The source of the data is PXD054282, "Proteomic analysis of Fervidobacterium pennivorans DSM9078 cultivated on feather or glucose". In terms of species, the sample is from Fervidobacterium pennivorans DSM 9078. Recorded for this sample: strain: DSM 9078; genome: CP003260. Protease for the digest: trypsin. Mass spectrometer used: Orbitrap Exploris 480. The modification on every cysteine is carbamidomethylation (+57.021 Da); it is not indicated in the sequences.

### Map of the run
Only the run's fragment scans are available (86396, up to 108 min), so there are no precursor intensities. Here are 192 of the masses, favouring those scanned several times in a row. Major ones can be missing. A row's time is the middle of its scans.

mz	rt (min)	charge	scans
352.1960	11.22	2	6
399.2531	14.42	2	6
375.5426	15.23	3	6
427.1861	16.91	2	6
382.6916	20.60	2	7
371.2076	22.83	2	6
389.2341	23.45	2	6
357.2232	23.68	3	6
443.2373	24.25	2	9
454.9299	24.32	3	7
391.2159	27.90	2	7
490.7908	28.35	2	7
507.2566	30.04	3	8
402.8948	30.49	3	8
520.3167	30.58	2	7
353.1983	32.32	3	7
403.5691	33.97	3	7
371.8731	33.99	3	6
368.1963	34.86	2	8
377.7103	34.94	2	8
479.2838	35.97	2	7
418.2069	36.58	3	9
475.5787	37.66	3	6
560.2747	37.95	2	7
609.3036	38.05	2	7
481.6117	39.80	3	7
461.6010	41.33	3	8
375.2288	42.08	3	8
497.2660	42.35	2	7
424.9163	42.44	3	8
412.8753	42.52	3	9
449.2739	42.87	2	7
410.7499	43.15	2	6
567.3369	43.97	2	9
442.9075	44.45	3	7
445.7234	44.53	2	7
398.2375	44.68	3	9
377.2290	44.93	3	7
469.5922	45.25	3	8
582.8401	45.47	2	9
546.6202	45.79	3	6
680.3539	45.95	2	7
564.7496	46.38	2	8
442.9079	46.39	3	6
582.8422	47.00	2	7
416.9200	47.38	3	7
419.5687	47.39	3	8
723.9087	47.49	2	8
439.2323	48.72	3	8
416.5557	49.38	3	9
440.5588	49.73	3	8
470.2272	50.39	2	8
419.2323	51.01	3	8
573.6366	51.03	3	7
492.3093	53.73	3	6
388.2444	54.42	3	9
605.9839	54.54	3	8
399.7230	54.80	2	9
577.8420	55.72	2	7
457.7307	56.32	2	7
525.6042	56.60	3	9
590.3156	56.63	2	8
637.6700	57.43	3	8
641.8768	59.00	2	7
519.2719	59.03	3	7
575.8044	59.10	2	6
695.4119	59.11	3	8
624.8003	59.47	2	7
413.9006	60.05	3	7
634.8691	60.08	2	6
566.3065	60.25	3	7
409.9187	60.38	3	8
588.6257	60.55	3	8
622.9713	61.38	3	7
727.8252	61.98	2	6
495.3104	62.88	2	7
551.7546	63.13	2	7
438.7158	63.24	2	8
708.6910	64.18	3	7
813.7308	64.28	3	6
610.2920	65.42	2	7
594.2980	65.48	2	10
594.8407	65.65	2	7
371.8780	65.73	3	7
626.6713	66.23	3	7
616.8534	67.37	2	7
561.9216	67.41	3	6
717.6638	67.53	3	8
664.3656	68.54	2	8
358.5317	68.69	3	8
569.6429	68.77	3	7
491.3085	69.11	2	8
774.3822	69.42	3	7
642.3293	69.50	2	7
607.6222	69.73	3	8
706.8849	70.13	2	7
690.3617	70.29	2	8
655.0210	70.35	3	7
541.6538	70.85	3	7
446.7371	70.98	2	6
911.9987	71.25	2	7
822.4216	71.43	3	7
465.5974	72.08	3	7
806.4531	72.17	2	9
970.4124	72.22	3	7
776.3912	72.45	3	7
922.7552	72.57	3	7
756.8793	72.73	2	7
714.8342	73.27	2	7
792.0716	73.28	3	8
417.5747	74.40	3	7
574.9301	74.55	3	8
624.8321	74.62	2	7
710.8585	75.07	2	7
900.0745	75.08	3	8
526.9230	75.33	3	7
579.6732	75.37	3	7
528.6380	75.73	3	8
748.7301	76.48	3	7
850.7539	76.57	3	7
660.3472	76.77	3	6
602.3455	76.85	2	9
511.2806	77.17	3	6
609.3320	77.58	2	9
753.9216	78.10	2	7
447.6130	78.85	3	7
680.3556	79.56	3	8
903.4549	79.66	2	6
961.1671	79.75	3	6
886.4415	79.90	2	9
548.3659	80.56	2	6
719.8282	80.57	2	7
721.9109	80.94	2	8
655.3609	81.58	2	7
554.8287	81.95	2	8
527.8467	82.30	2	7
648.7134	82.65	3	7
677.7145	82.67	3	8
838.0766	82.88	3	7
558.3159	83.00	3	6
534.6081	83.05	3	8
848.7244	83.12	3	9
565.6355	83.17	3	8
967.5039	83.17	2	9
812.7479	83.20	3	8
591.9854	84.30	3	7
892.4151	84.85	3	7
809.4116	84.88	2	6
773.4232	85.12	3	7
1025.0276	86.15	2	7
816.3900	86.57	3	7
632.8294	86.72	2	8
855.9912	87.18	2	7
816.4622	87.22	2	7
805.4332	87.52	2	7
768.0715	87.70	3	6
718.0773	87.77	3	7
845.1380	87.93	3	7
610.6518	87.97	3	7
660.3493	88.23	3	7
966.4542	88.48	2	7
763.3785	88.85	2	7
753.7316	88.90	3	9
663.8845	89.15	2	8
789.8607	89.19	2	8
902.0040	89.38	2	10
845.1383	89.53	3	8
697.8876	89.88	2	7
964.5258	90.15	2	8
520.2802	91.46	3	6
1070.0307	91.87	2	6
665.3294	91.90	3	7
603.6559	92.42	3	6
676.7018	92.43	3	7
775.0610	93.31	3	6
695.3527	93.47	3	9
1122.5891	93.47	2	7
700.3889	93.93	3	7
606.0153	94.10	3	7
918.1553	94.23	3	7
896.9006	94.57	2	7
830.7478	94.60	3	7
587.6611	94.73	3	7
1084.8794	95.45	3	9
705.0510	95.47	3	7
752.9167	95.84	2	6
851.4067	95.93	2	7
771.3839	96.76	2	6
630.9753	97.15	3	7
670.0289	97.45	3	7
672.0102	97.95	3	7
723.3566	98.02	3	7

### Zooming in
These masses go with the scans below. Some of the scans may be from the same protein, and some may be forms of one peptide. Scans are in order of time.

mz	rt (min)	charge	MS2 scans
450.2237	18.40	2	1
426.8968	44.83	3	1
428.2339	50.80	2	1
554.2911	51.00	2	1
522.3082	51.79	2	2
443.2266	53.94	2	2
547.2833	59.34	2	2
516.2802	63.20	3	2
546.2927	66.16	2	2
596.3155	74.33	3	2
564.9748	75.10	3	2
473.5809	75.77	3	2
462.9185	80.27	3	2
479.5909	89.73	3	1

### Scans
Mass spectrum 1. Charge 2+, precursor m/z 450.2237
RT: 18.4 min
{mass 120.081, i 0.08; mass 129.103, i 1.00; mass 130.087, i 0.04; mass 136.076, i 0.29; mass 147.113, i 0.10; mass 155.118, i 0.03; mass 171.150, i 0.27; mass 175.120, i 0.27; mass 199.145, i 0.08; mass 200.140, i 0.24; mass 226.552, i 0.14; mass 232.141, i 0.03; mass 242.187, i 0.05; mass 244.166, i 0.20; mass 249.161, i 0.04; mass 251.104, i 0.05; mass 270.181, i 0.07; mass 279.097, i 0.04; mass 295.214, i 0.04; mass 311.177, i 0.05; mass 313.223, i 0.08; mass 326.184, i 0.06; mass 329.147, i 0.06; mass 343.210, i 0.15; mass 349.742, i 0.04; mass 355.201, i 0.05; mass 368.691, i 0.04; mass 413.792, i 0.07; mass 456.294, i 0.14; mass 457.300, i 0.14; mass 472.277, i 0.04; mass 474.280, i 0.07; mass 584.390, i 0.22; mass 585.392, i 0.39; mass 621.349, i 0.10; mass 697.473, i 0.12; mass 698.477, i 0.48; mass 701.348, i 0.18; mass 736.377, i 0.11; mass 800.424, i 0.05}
Best match: YDFNKGR
Probability: 99%
Annotated peaks: {"175.120": "y1+", "232.141": "y2+", "474.280": "y4+", "621.349": "y5+", "311.177": "y5++", "736.377": "y6+", "368.691": "y6++", "279.097": "b2+", "343.210": "y3-NH3+", "251.104": "a2+", "120.081": "Imm-F", "136.076": "Imm-Y"}
Apparently also in the isolation window: AKIKIPAR (2+, m/z 448.81): b2+ 200.140, b3+ 313.223, y4+ 456.294, y5+ 584.390, y6+ 697.473

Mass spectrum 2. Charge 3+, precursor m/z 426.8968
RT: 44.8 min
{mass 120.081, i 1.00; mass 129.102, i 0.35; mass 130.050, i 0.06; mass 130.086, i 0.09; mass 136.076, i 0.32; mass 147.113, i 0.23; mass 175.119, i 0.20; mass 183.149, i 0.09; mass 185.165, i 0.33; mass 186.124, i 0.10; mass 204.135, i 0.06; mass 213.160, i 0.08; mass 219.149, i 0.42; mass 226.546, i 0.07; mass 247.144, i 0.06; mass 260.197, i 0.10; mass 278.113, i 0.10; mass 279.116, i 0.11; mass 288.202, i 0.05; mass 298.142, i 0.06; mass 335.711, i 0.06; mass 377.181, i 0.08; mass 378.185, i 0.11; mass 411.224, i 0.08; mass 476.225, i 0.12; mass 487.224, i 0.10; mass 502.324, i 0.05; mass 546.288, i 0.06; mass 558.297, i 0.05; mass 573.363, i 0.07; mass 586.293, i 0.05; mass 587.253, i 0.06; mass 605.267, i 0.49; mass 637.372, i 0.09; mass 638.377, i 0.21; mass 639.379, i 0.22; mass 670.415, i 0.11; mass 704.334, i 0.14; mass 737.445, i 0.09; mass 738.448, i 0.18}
Best match: GKMYEPAELIK
Probability: 99%
Annotated peaks: {"147.113": "y1+", "260.197": "y2+", "502.324": "y4+", "573.363": "y5+", "670.415": "y6+", "335.711": "y6++", "186.124": "b2+", "129.102": "y1-H2O+", "130.086": "y1-NH3+", "136.076": "Imm-Y"}

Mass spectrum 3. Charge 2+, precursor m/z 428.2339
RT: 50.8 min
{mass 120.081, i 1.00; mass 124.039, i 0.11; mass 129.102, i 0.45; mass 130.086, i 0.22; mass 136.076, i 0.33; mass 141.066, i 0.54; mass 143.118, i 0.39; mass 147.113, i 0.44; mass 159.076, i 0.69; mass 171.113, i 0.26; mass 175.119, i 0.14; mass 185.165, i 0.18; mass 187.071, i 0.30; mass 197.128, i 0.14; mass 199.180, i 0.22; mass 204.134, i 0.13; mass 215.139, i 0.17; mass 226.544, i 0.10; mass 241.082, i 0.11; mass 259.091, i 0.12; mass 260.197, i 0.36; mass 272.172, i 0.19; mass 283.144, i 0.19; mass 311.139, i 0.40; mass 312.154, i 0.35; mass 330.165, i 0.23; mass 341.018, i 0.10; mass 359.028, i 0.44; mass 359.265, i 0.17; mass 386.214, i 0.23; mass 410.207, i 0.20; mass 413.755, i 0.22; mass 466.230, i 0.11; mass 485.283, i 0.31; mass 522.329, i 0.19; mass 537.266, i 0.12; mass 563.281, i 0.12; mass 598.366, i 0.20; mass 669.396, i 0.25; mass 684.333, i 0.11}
Best match: GEFYVIK
Probability: 99%
Annotated peaks: {"147.113": "y1+", "260.197": "y2+", "359.265": "y3+", "522.329": "y4+", "669.396": "y5+", "187.071": "b2+", "129.102": "y1-H2O+", "130.086": "y1-NH3+", "159.076": "a2+", "410.207": "FYV internal", "120.081": "Imm-F", "136.076": "Imm-Y"}

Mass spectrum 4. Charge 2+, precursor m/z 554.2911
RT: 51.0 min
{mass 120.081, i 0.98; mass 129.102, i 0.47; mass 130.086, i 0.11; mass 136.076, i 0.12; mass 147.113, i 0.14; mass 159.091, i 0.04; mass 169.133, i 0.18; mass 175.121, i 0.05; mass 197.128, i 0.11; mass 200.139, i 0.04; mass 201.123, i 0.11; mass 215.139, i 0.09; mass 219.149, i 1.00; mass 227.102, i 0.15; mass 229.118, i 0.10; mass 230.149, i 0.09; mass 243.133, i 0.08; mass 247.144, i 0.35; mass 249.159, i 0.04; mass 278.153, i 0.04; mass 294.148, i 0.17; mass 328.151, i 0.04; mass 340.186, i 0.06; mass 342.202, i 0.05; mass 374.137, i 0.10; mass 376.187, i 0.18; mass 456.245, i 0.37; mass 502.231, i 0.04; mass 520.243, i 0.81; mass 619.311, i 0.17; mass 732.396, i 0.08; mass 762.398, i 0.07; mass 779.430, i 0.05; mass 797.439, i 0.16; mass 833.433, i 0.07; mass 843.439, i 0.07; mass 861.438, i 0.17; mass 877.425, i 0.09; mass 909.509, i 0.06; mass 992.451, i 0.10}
Best match: FVEIVPEM(+15.99)K
Probability: 99%
Annotated peaks: {"147.113": "y1+", "294.148": "y2+", "520.243": "y4+", "619.311": "y5+", "732.396": "y6+", "861.438": "y7+", "247.144": "b2+", "376.187": "b3+", "129.102": "y1-H2O+", "130.086": "y1-NH3+", "230.149": "y2-CH4SO+", "456.245": "y4-CH4SO+", "502.231": "y4-H2O+", "797.439": "y7-CH4SO+", "219.149": "a2+", "169.133": "VP-CO internal", "197.128": "VP internal", "201.123": "VE-CO internal", "215.139": "EI-CO internal", "227.102": "PE internal", "229.118": "VE internal", "243.133": "EI internal", "342.202": "VEI internal", "374.137": "PEM(+15.99) internal", "120.081": "Imm-F"}

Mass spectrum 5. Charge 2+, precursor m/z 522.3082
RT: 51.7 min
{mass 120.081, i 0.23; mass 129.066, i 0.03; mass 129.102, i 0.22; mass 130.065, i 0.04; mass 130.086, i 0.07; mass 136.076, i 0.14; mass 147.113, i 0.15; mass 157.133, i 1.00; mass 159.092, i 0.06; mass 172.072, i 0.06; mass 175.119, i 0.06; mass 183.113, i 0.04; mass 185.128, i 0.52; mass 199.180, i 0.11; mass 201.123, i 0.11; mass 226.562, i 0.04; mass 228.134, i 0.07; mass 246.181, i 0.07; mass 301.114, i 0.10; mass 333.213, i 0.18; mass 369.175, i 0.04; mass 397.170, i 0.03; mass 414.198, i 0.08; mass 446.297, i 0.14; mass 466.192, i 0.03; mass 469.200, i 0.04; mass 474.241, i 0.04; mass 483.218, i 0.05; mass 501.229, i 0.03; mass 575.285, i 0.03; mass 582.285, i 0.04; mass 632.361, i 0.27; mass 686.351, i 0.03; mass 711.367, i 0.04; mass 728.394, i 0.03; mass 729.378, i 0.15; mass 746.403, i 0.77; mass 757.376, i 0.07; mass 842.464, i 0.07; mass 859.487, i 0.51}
Best match: ALINGELSVK
Probability: 99%
Annotated peaks: {"147.113": "y1+", "246.181": "y2+", "333.213": "y3+", "446.297": "y4+", "632.361": "y6+", "746.403": "y7+", "859.487": "y8+", "185.128": "b2+", "129.102": "y1-H2O+", "130.086": "y1-NH3+", "728.394": "y7-H2O+", "729.378": "y7-NH3+", "842.464": "y8-NH3+", "157.133": "a2+", "172.072": "NG internal", "183.113": "LS-H2O internal", "201.123": "LS internal", "228.134": "IN internal", "301.114": "NGE internal", "414.198": "INGE internal"}

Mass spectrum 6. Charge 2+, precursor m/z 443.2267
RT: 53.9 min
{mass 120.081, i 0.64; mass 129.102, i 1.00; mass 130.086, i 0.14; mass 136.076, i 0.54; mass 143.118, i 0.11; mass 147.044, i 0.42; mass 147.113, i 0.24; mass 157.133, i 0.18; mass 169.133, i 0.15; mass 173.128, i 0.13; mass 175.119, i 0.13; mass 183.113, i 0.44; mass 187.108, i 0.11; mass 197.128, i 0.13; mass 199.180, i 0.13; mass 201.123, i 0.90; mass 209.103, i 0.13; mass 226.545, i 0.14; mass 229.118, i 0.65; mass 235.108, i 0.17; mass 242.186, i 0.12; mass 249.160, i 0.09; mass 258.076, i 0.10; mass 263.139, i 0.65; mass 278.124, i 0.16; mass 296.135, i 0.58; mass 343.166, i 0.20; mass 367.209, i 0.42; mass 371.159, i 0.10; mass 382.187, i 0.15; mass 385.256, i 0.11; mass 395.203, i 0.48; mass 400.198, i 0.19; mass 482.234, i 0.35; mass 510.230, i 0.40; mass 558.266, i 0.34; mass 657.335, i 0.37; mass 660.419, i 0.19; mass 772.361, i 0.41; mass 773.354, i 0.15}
Best match: LDVSAHPF
Probability: 99%
Annotated peaks: {"263.139": "y2+", "400.198": "y3+", "558.266": "y5+", "657.335": "y6+", "772.361": "y7+", "229.118": "b2+", "382.187": "y3-H2O+", "201.123": "a2+", "278.124": "SAH-H2O internal", "296.135": "SAH internal", "395.203": "VSAH internal", "120.081": "Imm-F"}

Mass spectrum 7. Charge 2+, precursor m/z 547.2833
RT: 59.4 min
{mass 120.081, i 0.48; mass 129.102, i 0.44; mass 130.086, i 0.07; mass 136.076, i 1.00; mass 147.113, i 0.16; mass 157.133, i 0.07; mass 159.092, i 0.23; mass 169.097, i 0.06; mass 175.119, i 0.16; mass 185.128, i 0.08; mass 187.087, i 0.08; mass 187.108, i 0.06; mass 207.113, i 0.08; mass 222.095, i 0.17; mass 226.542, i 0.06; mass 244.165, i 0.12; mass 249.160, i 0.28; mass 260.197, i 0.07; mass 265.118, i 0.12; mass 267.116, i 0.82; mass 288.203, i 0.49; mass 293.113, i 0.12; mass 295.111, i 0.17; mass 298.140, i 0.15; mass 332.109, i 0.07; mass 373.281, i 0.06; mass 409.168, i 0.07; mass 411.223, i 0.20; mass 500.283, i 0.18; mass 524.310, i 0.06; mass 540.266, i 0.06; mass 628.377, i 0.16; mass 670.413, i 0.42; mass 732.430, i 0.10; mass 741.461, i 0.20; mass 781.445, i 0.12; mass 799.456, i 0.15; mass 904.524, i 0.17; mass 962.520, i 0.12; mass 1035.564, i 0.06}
Compared with scan 2, the neutral mass is about 185.12 Da lighter. Recurring here: scan 2's y1+, y2+ and y6+.
Best match: MYEPAELIK
Probability: 99%
Annotated peaks: {"147.113": "y1+", "260.197": "y2+", "373.281": "y3+", "670.413": "y6+", "799.456": "y7+", "962.520": "y8+", "295.111": "b2+", "129.102": "y1-H2O+", "130.086": "y1-NH3+", "781.445": "y7-H2O+", "267.116": "a2+", "169.097": "PA internal", "265.118": "YE-CO internal", "293.113": "YE internal", "298.140": "EPA internal", "411.223": "PAEL internal", "524.310": "PAELI internal", "136.076": "Imm-Y"}
Apparently also in the isolation window: LYESDMYLKPDLR (3+, m/z 548.28): y1+ 175.119, y2+ 288.203, y4+ 500.283, y5+ 628.377, y6+ 741.461, y7+ 904.524, y8+ 1035.564

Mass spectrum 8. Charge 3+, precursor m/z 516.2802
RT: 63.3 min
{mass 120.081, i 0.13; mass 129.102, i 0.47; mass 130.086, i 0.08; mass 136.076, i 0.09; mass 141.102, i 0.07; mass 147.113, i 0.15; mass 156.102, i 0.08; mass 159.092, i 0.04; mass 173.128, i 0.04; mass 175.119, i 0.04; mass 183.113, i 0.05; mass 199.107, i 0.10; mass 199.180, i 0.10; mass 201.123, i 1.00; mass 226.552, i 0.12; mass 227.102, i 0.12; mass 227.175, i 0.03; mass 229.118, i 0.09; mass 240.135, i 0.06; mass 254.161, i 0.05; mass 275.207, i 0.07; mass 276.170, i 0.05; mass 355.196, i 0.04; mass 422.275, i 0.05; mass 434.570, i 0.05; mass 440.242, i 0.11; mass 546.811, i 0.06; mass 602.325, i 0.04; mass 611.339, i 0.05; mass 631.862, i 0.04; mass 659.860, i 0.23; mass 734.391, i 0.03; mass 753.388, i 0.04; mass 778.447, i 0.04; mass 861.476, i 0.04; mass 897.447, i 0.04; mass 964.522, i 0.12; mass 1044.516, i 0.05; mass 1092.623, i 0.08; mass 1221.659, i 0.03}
Best match: DIPEKWNELFKK
Probability: 99%
Annotated peaks: {"147.113": "y1+", "275.207": "y2+", "422.275": "y3+", "778.447": "y6+", "964.522": "y7+", "1092.623": "y8+", "546.811": "y8++", "1221.659": "y9+", "611.339": "y9++", "659.860": "y10++", "440.242": "y10+++", "229.118": "b2+", "129.102": "y1-H2O+", "130.086": "y1-NH3+", "602.325": "y9-H2O++", "201.123": "a2+", "199.107": "PE-CO internal", "227.102": "PE internal", "276.170": "FK internal", "355.196": "PEK internal", "120.081": "Imm-F", "159.092": "Imm-W"}

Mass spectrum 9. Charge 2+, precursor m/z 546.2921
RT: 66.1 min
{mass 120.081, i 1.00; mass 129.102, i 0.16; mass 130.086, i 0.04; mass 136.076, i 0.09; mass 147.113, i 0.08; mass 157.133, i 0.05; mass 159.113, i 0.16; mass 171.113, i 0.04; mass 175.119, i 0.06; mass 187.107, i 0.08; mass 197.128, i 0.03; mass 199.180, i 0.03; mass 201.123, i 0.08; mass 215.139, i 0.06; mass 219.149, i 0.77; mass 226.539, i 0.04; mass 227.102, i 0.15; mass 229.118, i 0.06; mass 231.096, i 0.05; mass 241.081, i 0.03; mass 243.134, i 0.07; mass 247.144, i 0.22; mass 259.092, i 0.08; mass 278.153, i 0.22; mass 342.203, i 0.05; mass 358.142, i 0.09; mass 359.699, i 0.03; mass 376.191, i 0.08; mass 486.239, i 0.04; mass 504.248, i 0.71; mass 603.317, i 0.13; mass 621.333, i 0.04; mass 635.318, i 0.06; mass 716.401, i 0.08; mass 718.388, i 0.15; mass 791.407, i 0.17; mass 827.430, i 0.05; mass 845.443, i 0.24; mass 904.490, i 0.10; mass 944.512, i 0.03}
Compared with scan 4, this peptide measures about 16.00 Da lighter. Shared peaks include that scan's b2+, b3+ and y1+. Moved by the same mass: scan 4's y2+ to 278.153, y4+ to 504.248, y5+ to 603.317, y6+ to 716.401, y7+ to 845.443.
Best match: FVEIVPEMK
Probability: 99%
Annotated peaks: {"147.113": "y1+", "278.153": "y2+", "504.248": "y4+", "603.317": "y5+", "716.401": "y6+", "845.443": "y7+", "944.512": "y8+", "247.144": "b2+", "376.191": "b3+", "129.102": "y1-H2O+", "130.086": "y1-NH3+", "486.239": "y4-H2O+", "827.430": "y7-H2O+", "219.149": "a2+", "197.128": "VP internal", "201.123": "VE-CO internal", "215.139": "EI-CO internal", "227.102": "PE internal", "229.118": "VE internal", "243.134": "EI internal", "342.203": "VEI internal", "358.142": "PEM internal", "120.081": "Imm-F"}

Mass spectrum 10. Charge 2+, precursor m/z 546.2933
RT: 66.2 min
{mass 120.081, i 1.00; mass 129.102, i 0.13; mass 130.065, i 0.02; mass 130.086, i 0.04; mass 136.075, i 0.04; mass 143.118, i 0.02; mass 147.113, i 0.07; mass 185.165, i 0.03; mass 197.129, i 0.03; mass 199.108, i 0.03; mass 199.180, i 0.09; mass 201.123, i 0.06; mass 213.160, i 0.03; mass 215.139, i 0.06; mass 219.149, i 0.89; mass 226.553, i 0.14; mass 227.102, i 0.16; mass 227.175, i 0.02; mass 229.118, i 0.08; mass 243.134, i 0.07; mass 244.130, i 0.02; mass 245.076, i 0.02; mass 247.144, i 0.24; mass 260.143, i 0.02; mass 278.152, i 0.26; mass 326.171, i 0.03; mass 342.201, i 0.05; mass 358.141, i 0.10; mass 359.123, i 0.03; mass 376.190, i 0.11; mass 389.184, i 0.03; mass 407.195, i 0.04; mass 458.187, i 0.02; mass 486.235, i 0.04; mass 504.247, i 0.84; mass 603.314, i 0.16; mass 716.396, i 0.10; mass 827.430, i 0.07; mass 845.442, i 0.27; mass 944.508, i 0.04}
The same precursor as scan 9 and at about the same time. The peaks in common include scan 9's b3+, y1+, y2+, y4+, y5+, y6+, y7+ and y8+.
Best match: FVEIVPEMK
Probability: 99%
Annotated peaks: {"147.113": "y1+", "278.152": "y2+", "407.195": "y3+", "504.247": "y4+", "603.314": "y5+", "716.396": "y6+", "845.442": "y7+", "944.508": "y8+", "247.144": "b2+", "376.190": "b3+", "129.102": "y1-H2O+", "130.086": "y1-NH3+", "260.143": "y2-H2O+", "389.184": "y3-H2O+", "486.235": "y4-H2O+", "827.430": "y7-H2O+", "219.149": "a2+", "185.165": "IV-CO internal", "197.129": "VP internal", "199.108": "PE-CO internal", "201.123": "VE-CO internal", "213.160": "IV internal", "215.139": "EI-CO internal", "227.102": "PE internal", "229.118": "VE internal", "243.134": "EI internal", "326.171": "VPE internal", "342.201": "VEI internal", "358.141": "PEM internal", "120.081": "Imm-F"}

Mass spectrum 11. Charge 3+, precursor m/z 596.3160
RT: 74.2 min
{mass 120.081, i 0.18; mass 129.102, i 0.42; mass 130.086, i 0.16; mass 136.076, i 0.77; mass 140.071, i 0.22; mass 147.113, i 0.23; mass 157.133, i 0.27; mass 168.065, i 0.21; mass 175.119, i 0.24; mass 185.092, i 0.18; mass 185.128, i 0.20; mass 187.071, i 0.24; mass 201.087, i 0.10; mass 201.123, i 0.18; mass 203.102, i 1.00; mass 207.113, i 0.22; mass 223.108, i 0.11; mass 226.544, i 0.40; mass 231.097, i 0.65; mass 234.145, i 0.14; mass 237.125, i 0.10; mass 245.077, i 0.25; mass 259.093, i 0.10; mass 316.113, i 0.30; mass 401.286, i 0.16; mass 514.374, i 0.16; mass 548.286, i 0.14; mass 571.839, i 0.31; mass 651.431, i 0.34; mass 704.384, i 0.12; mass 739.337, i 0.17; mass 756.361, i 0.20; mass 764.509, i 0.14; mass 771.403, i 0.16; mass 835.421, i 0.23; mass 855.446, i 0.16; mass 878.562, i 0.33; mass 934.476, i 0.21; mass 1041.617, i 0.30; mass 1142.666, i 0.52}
Best match: TEADEVTYNLHIIIR
Probability: 99%
Annotated peaks: {"175.119": "y1+", "401.286": "y3+", "514.374": "y4+", "651.431": "y5+", "764.509": "y6+", "878.562": "y7+", "1041.617": "y8+", "1142.666": "y9+", "571.839": "y9++", "231.097": "b2+", "203.102": "a2+", "187.071": "AD internal", "201.087": "EA internal", "201.123": "VT internal", "245.077": "DE internal", "316.113": "EAD internal", "136.076": "Imm-Y"}

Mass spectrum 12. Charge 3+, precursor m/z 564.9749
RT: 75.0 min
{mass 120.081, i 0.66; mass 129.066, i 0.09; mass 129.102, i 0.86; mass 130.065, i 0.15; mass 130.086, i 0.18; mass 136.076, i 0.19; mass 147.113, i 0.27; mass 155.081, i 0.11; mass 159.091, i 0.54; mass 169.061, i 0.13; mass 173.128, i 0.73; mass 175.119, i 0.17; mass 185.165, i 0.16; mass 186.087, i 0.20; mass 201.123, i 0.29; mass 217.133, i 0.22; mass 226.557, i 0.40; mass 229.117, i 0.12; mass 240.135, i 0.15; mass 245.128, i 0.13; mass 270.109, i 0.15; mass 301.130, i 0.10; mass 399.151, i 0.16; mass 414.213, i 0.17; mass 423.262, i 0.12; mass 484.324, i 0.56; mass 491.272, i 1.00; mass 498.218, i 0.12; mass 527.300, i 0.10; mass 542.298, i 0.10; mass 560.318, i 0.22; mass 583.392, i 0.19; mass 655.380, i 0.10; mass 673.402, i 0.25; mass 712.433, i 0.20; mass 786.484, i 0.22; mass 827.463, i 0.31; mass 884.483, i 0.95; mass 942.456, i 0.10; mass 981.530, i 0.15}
Best match: QKEFSTWLLHYLK
Probability: 90%
Annotated peaks: {"147.113": "y1+", "423.262": "y3+", "560.318": "y4+", "673.402": "y5+", "786.484": "y6+", "129.102": "y1-H2O+", "130.086": "y1-NH3+", "240.135": "b2-NH3+", "120.081": "b2-H2O++", "414.213": "LHY internal", "527.300": "LLHY internal", "136.076": "Imm-Y", "159.091": "Imm-W"}

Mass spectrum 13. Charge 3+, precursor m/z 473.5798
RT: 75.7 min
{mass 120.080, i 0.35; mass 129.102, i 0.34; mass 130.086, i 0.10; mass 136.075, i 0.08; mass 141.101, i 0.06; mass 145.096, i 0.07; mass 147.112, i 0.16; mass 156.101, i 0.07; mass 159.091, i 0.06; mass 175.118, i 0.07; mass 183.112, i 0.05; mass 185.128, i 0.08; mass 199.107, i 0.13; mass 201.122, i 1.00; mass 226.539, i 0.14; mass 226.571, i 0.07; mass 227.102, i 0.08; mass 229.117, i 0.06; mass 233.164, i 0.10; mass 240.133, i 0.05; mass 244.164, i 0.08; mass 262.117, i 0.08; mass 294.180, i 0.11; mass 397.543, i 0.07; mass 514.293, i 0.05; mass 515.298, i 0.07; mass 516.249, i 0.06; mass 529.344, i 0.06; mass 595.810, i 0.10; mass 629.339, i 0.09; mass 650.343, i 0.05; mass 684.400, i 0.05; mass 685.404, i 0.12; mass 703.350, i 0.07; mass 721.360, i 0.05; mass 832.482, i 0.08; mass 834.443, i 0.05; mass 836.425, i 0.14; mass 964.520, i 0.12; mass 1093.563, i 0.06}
Compared with scan 8, this peptide measures about 128.10 Da lighter. Shared peaks include scan 8's b2+ and y1+. Shifted by that mass: that scan's y3+ to 294.180 (y2+ here), y6+ to 650.343 (y5+ here), y7+ to 836.425 (y6+ here), y8+ to 964.520 (y7+ here), y9+ to 1093.563 (y8+ here).
Best match: DIPEKWNELFK
Probability: 99%
Annotated peaks: {"147.112": "y1+", "294.180": "y2+", "650.343": "y5+", "836.425": "y6+", "964.520": "y7+", "1093.563": "y8+", "595.810": "y9++", "397.543": "y9+++", "229.117": "b2+", "129.102": "y1-H2O+", "130.086": "y1-NH3+", "201.122": "a2+", "199.107": "PE-CO internal", "227.102": "PE internal", "120.080": "Imm-F", "159.091": "Imm-W"}

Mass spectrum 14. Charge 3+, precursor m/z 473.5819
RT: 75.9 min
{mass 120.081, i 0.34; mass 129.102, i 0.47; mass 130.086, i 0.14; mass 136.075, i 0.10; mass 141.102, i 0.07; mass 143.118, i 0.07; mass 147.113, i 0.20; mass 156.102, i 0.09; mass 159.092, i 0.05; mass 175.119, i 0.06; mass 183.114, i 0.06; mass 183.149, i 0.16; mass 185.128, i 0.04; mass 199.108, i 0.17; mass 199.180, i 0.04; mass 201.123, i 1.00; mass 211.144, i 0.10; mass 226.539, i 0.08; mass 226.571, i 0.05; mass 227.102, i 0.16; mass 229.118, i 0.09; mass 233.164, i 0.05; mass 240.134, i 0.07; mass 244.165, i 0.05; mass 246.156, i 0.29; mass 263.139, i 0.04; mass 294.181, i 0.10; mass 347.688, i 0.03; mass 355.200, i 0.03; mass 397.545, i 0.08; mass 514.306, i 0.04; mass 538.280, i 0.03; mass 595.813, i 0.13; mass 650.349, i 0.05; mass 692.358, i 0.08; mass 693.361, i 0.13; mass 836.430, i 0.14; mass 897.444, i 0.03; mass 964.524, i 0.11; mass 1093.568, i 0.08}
The same precursor as scan 13 and at about the same time. Shared peaks include scan 13's y1+, y2+, y5+, y6+, y7+, y8+, y9++ and y9+++.
Best match: DIPEKWNELFK
Probability: 99%
Annotated peaks: {"147.113": "y1+", "294.181": "y2+", "650.349": "y5+", "836.430": "y6+", "964.524": "y7+", "1093.568": "y8+", "595.813": "y9++", "397.545": "y9+++", "229.118": "b2+", "129.102": "y1-H2O+", "130.086": "y1-NH3+", "538.280": "y8-H2O++", "201.123": "a2+", "183.149": "IP-CO internal", "199.108": "PE-CO internal", "211.144": "IP internal", "227.102": "PE internal", "355.200": "PEK internal", "120.081": "Imm-F", "159.092": "Imm-W"}

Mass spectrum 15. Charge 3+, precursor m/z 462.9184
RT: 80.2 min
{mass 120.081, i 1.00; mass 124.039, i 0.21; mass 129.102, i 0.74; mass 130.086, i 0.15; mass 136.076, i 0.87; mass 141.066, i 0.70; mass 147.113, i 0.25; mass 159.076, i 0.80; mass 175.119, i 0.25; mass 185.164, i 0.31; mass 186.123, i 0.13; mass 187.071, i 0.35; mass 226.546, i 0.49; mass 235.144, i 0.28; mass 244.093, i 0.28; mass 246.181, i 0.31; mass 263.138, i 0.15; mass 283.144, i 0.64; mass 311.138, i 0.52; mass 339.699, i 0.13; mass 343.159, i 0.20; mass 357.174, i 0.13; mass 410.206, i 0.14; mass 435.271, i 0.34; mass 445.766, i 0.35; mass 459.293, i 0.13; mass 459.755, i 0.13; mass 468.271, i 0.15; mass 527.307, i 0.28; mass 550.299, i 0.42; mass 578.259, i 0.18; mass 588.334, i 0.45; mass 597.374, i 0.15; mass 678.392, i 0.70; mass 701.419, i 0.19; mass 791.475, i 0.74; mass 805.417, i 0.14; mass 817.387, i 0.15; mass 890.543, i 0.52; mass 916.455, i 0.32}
Against scan 3, this peptide measures about 531.28 Da heavier. Recurring here: that scan's b2+. Shifted by that mass: scan 3's y1+ to 678.392 (y5+ here), y2+ to 791.475 (y6+ here), y3+ to 890.543 (y7+ here).
Best match: GEFYVIKDFLR
Probability: 99%
Annotated peaks: {"175.119": "y1+", "435.271": "y3+", "550.299": "y4+", "678.392": "y5+", "339.699": "y5++", "791.475": "y6+", "890.543": "y7+", "527.307": "y8++", "187.071": "b2+", "578.259": "b5-H2O+", "159.076": "a2+", "235.144": "YV-CO internal", "263.138": "YV internal", "283.144": "FY-CO internal", "311.138": "FY internal", "410.206": "FYV internal", "120.081": "Imm-F", "136.076": "Imm-Y"}

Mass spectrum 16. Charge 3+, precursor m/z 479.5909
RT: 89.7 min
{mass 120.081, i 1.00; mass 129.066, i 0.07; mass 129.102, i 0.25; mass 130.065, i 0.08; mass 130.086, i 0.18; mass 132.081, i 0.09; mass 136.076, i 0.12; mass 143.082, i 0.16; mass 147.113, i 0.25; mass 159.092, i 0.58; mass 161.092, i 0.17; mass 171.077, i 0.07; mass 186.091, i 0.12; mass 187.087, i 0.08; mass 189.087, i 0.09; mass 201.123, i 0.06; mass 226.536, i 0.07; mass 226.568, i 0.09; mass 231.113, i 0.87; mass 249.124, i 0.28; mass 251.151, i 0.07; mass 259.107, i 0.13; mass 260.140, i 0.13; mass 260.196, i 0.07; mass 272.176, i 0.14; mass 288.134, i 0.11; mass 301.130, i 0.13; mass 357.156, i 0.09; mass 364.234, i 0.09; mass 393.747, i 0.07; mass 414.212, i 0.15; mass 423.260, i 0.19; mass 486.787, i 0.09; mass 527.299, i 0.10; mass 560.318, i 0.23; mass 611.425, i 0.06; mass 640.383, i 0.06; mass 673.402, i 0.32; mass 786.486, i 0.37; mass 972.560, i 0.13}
Compared with scan 12, this peptide measures about 256.15 Da lighter. Recurring here: that scan's y1+, y3+, y4+, y5+ and y6+.
Best match: EFSTWLLHYLK
Probability: 99%
Annotated peaks: {"147.113": "y1+", "260.196": "y2+", "423.260": "y3+", "560.318": "y4+", "673.402": "y5+", "786.486": "y6+", "393.747": "y6++", "972.560": "y7+", "486.787": "y7++", "129.102": "y1-H2O+", "130.086": "y1-NH3+", "259.107": "b2-H2O+", "249.124": "a2+", "161.092": "ST-CO internal", "171.077": "ST-H2O internal", "189.087": "ST internal", "251.151": "LH internal", "260.140": "TW-CO internal", "288.134": "TW internal", "301.130": "HY internal", "364.234": "LLH internal", "414.212": "LHY internal", "527.299": "LLHY internal", "120.081": "Imm-F", "136.076": "Imm-Y", "159.092": "Imm-W"}

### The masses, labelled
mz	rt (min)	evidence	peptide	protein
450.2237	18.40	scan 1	YDFNKGR	Metal-dependent carboxypeptidase (H9UBT5)
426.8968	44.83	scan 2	GKMYEPAELIK	Metal-dependent carboxypeptidase (H9UBT5)
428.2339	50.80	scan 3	GEFYVIK	Metal-dependent carboxypeptidase (H9UBT5)
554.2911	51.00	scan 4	FVEIVPEM(+15.99)K	Metal-dependent carboxypeptidase (H9UBT5)
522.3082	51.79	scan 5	ALINGELSVK	Metal-dependent carboxypeptidase (H9UBT5)
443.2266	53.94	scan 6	LDVSAHPF	Metal-dependent carboxypeptidase (H9UBT5)
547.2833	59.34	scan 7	MYEPAELIK	Metal-dependent carboxypeptidase (H9UBT5)
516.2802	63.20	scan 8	DIPEKWNELFKK	Metal-dependent carboxypeptidase (H9UBT5)
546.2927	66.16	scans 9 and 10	FVEIVPEMK	Metal-dependent carboxypeptidase (H9UBT5)
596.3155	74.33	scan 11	TEADEVTYNLHIIIR	Metal-dependent carboxypeptidase (H9UBT5)
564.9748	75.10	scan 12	QKEFSTWLLHYLK	Metal-dependent carboxypeptidase (H9UBT5)
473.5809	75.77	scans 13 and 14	DIPEKWNELFK	Metal-dependent carboxypeptidase (H9UBT5)
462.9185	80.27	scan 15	GEFYVIKDFLR	Metal-dependent carboxypeptidase (H9UBT5)
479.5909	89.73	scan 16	EFSTWLLHYLK	Metal-dependent carboxypeptidase (H9UBT5)

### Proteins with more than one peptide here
- Scans 1, 2, 3, 4, 5, 6, 7, 8, 9, 10, 11, 12, 13, 14, 15 and 16: 13 peptides of Metal-dependent carboxypeptidase (Ferpe_0864, H9UBT5). These scans cover residues 197-224, 307-315, 336-350, 356-377, 434-444 and 451-461 of its 489 residues.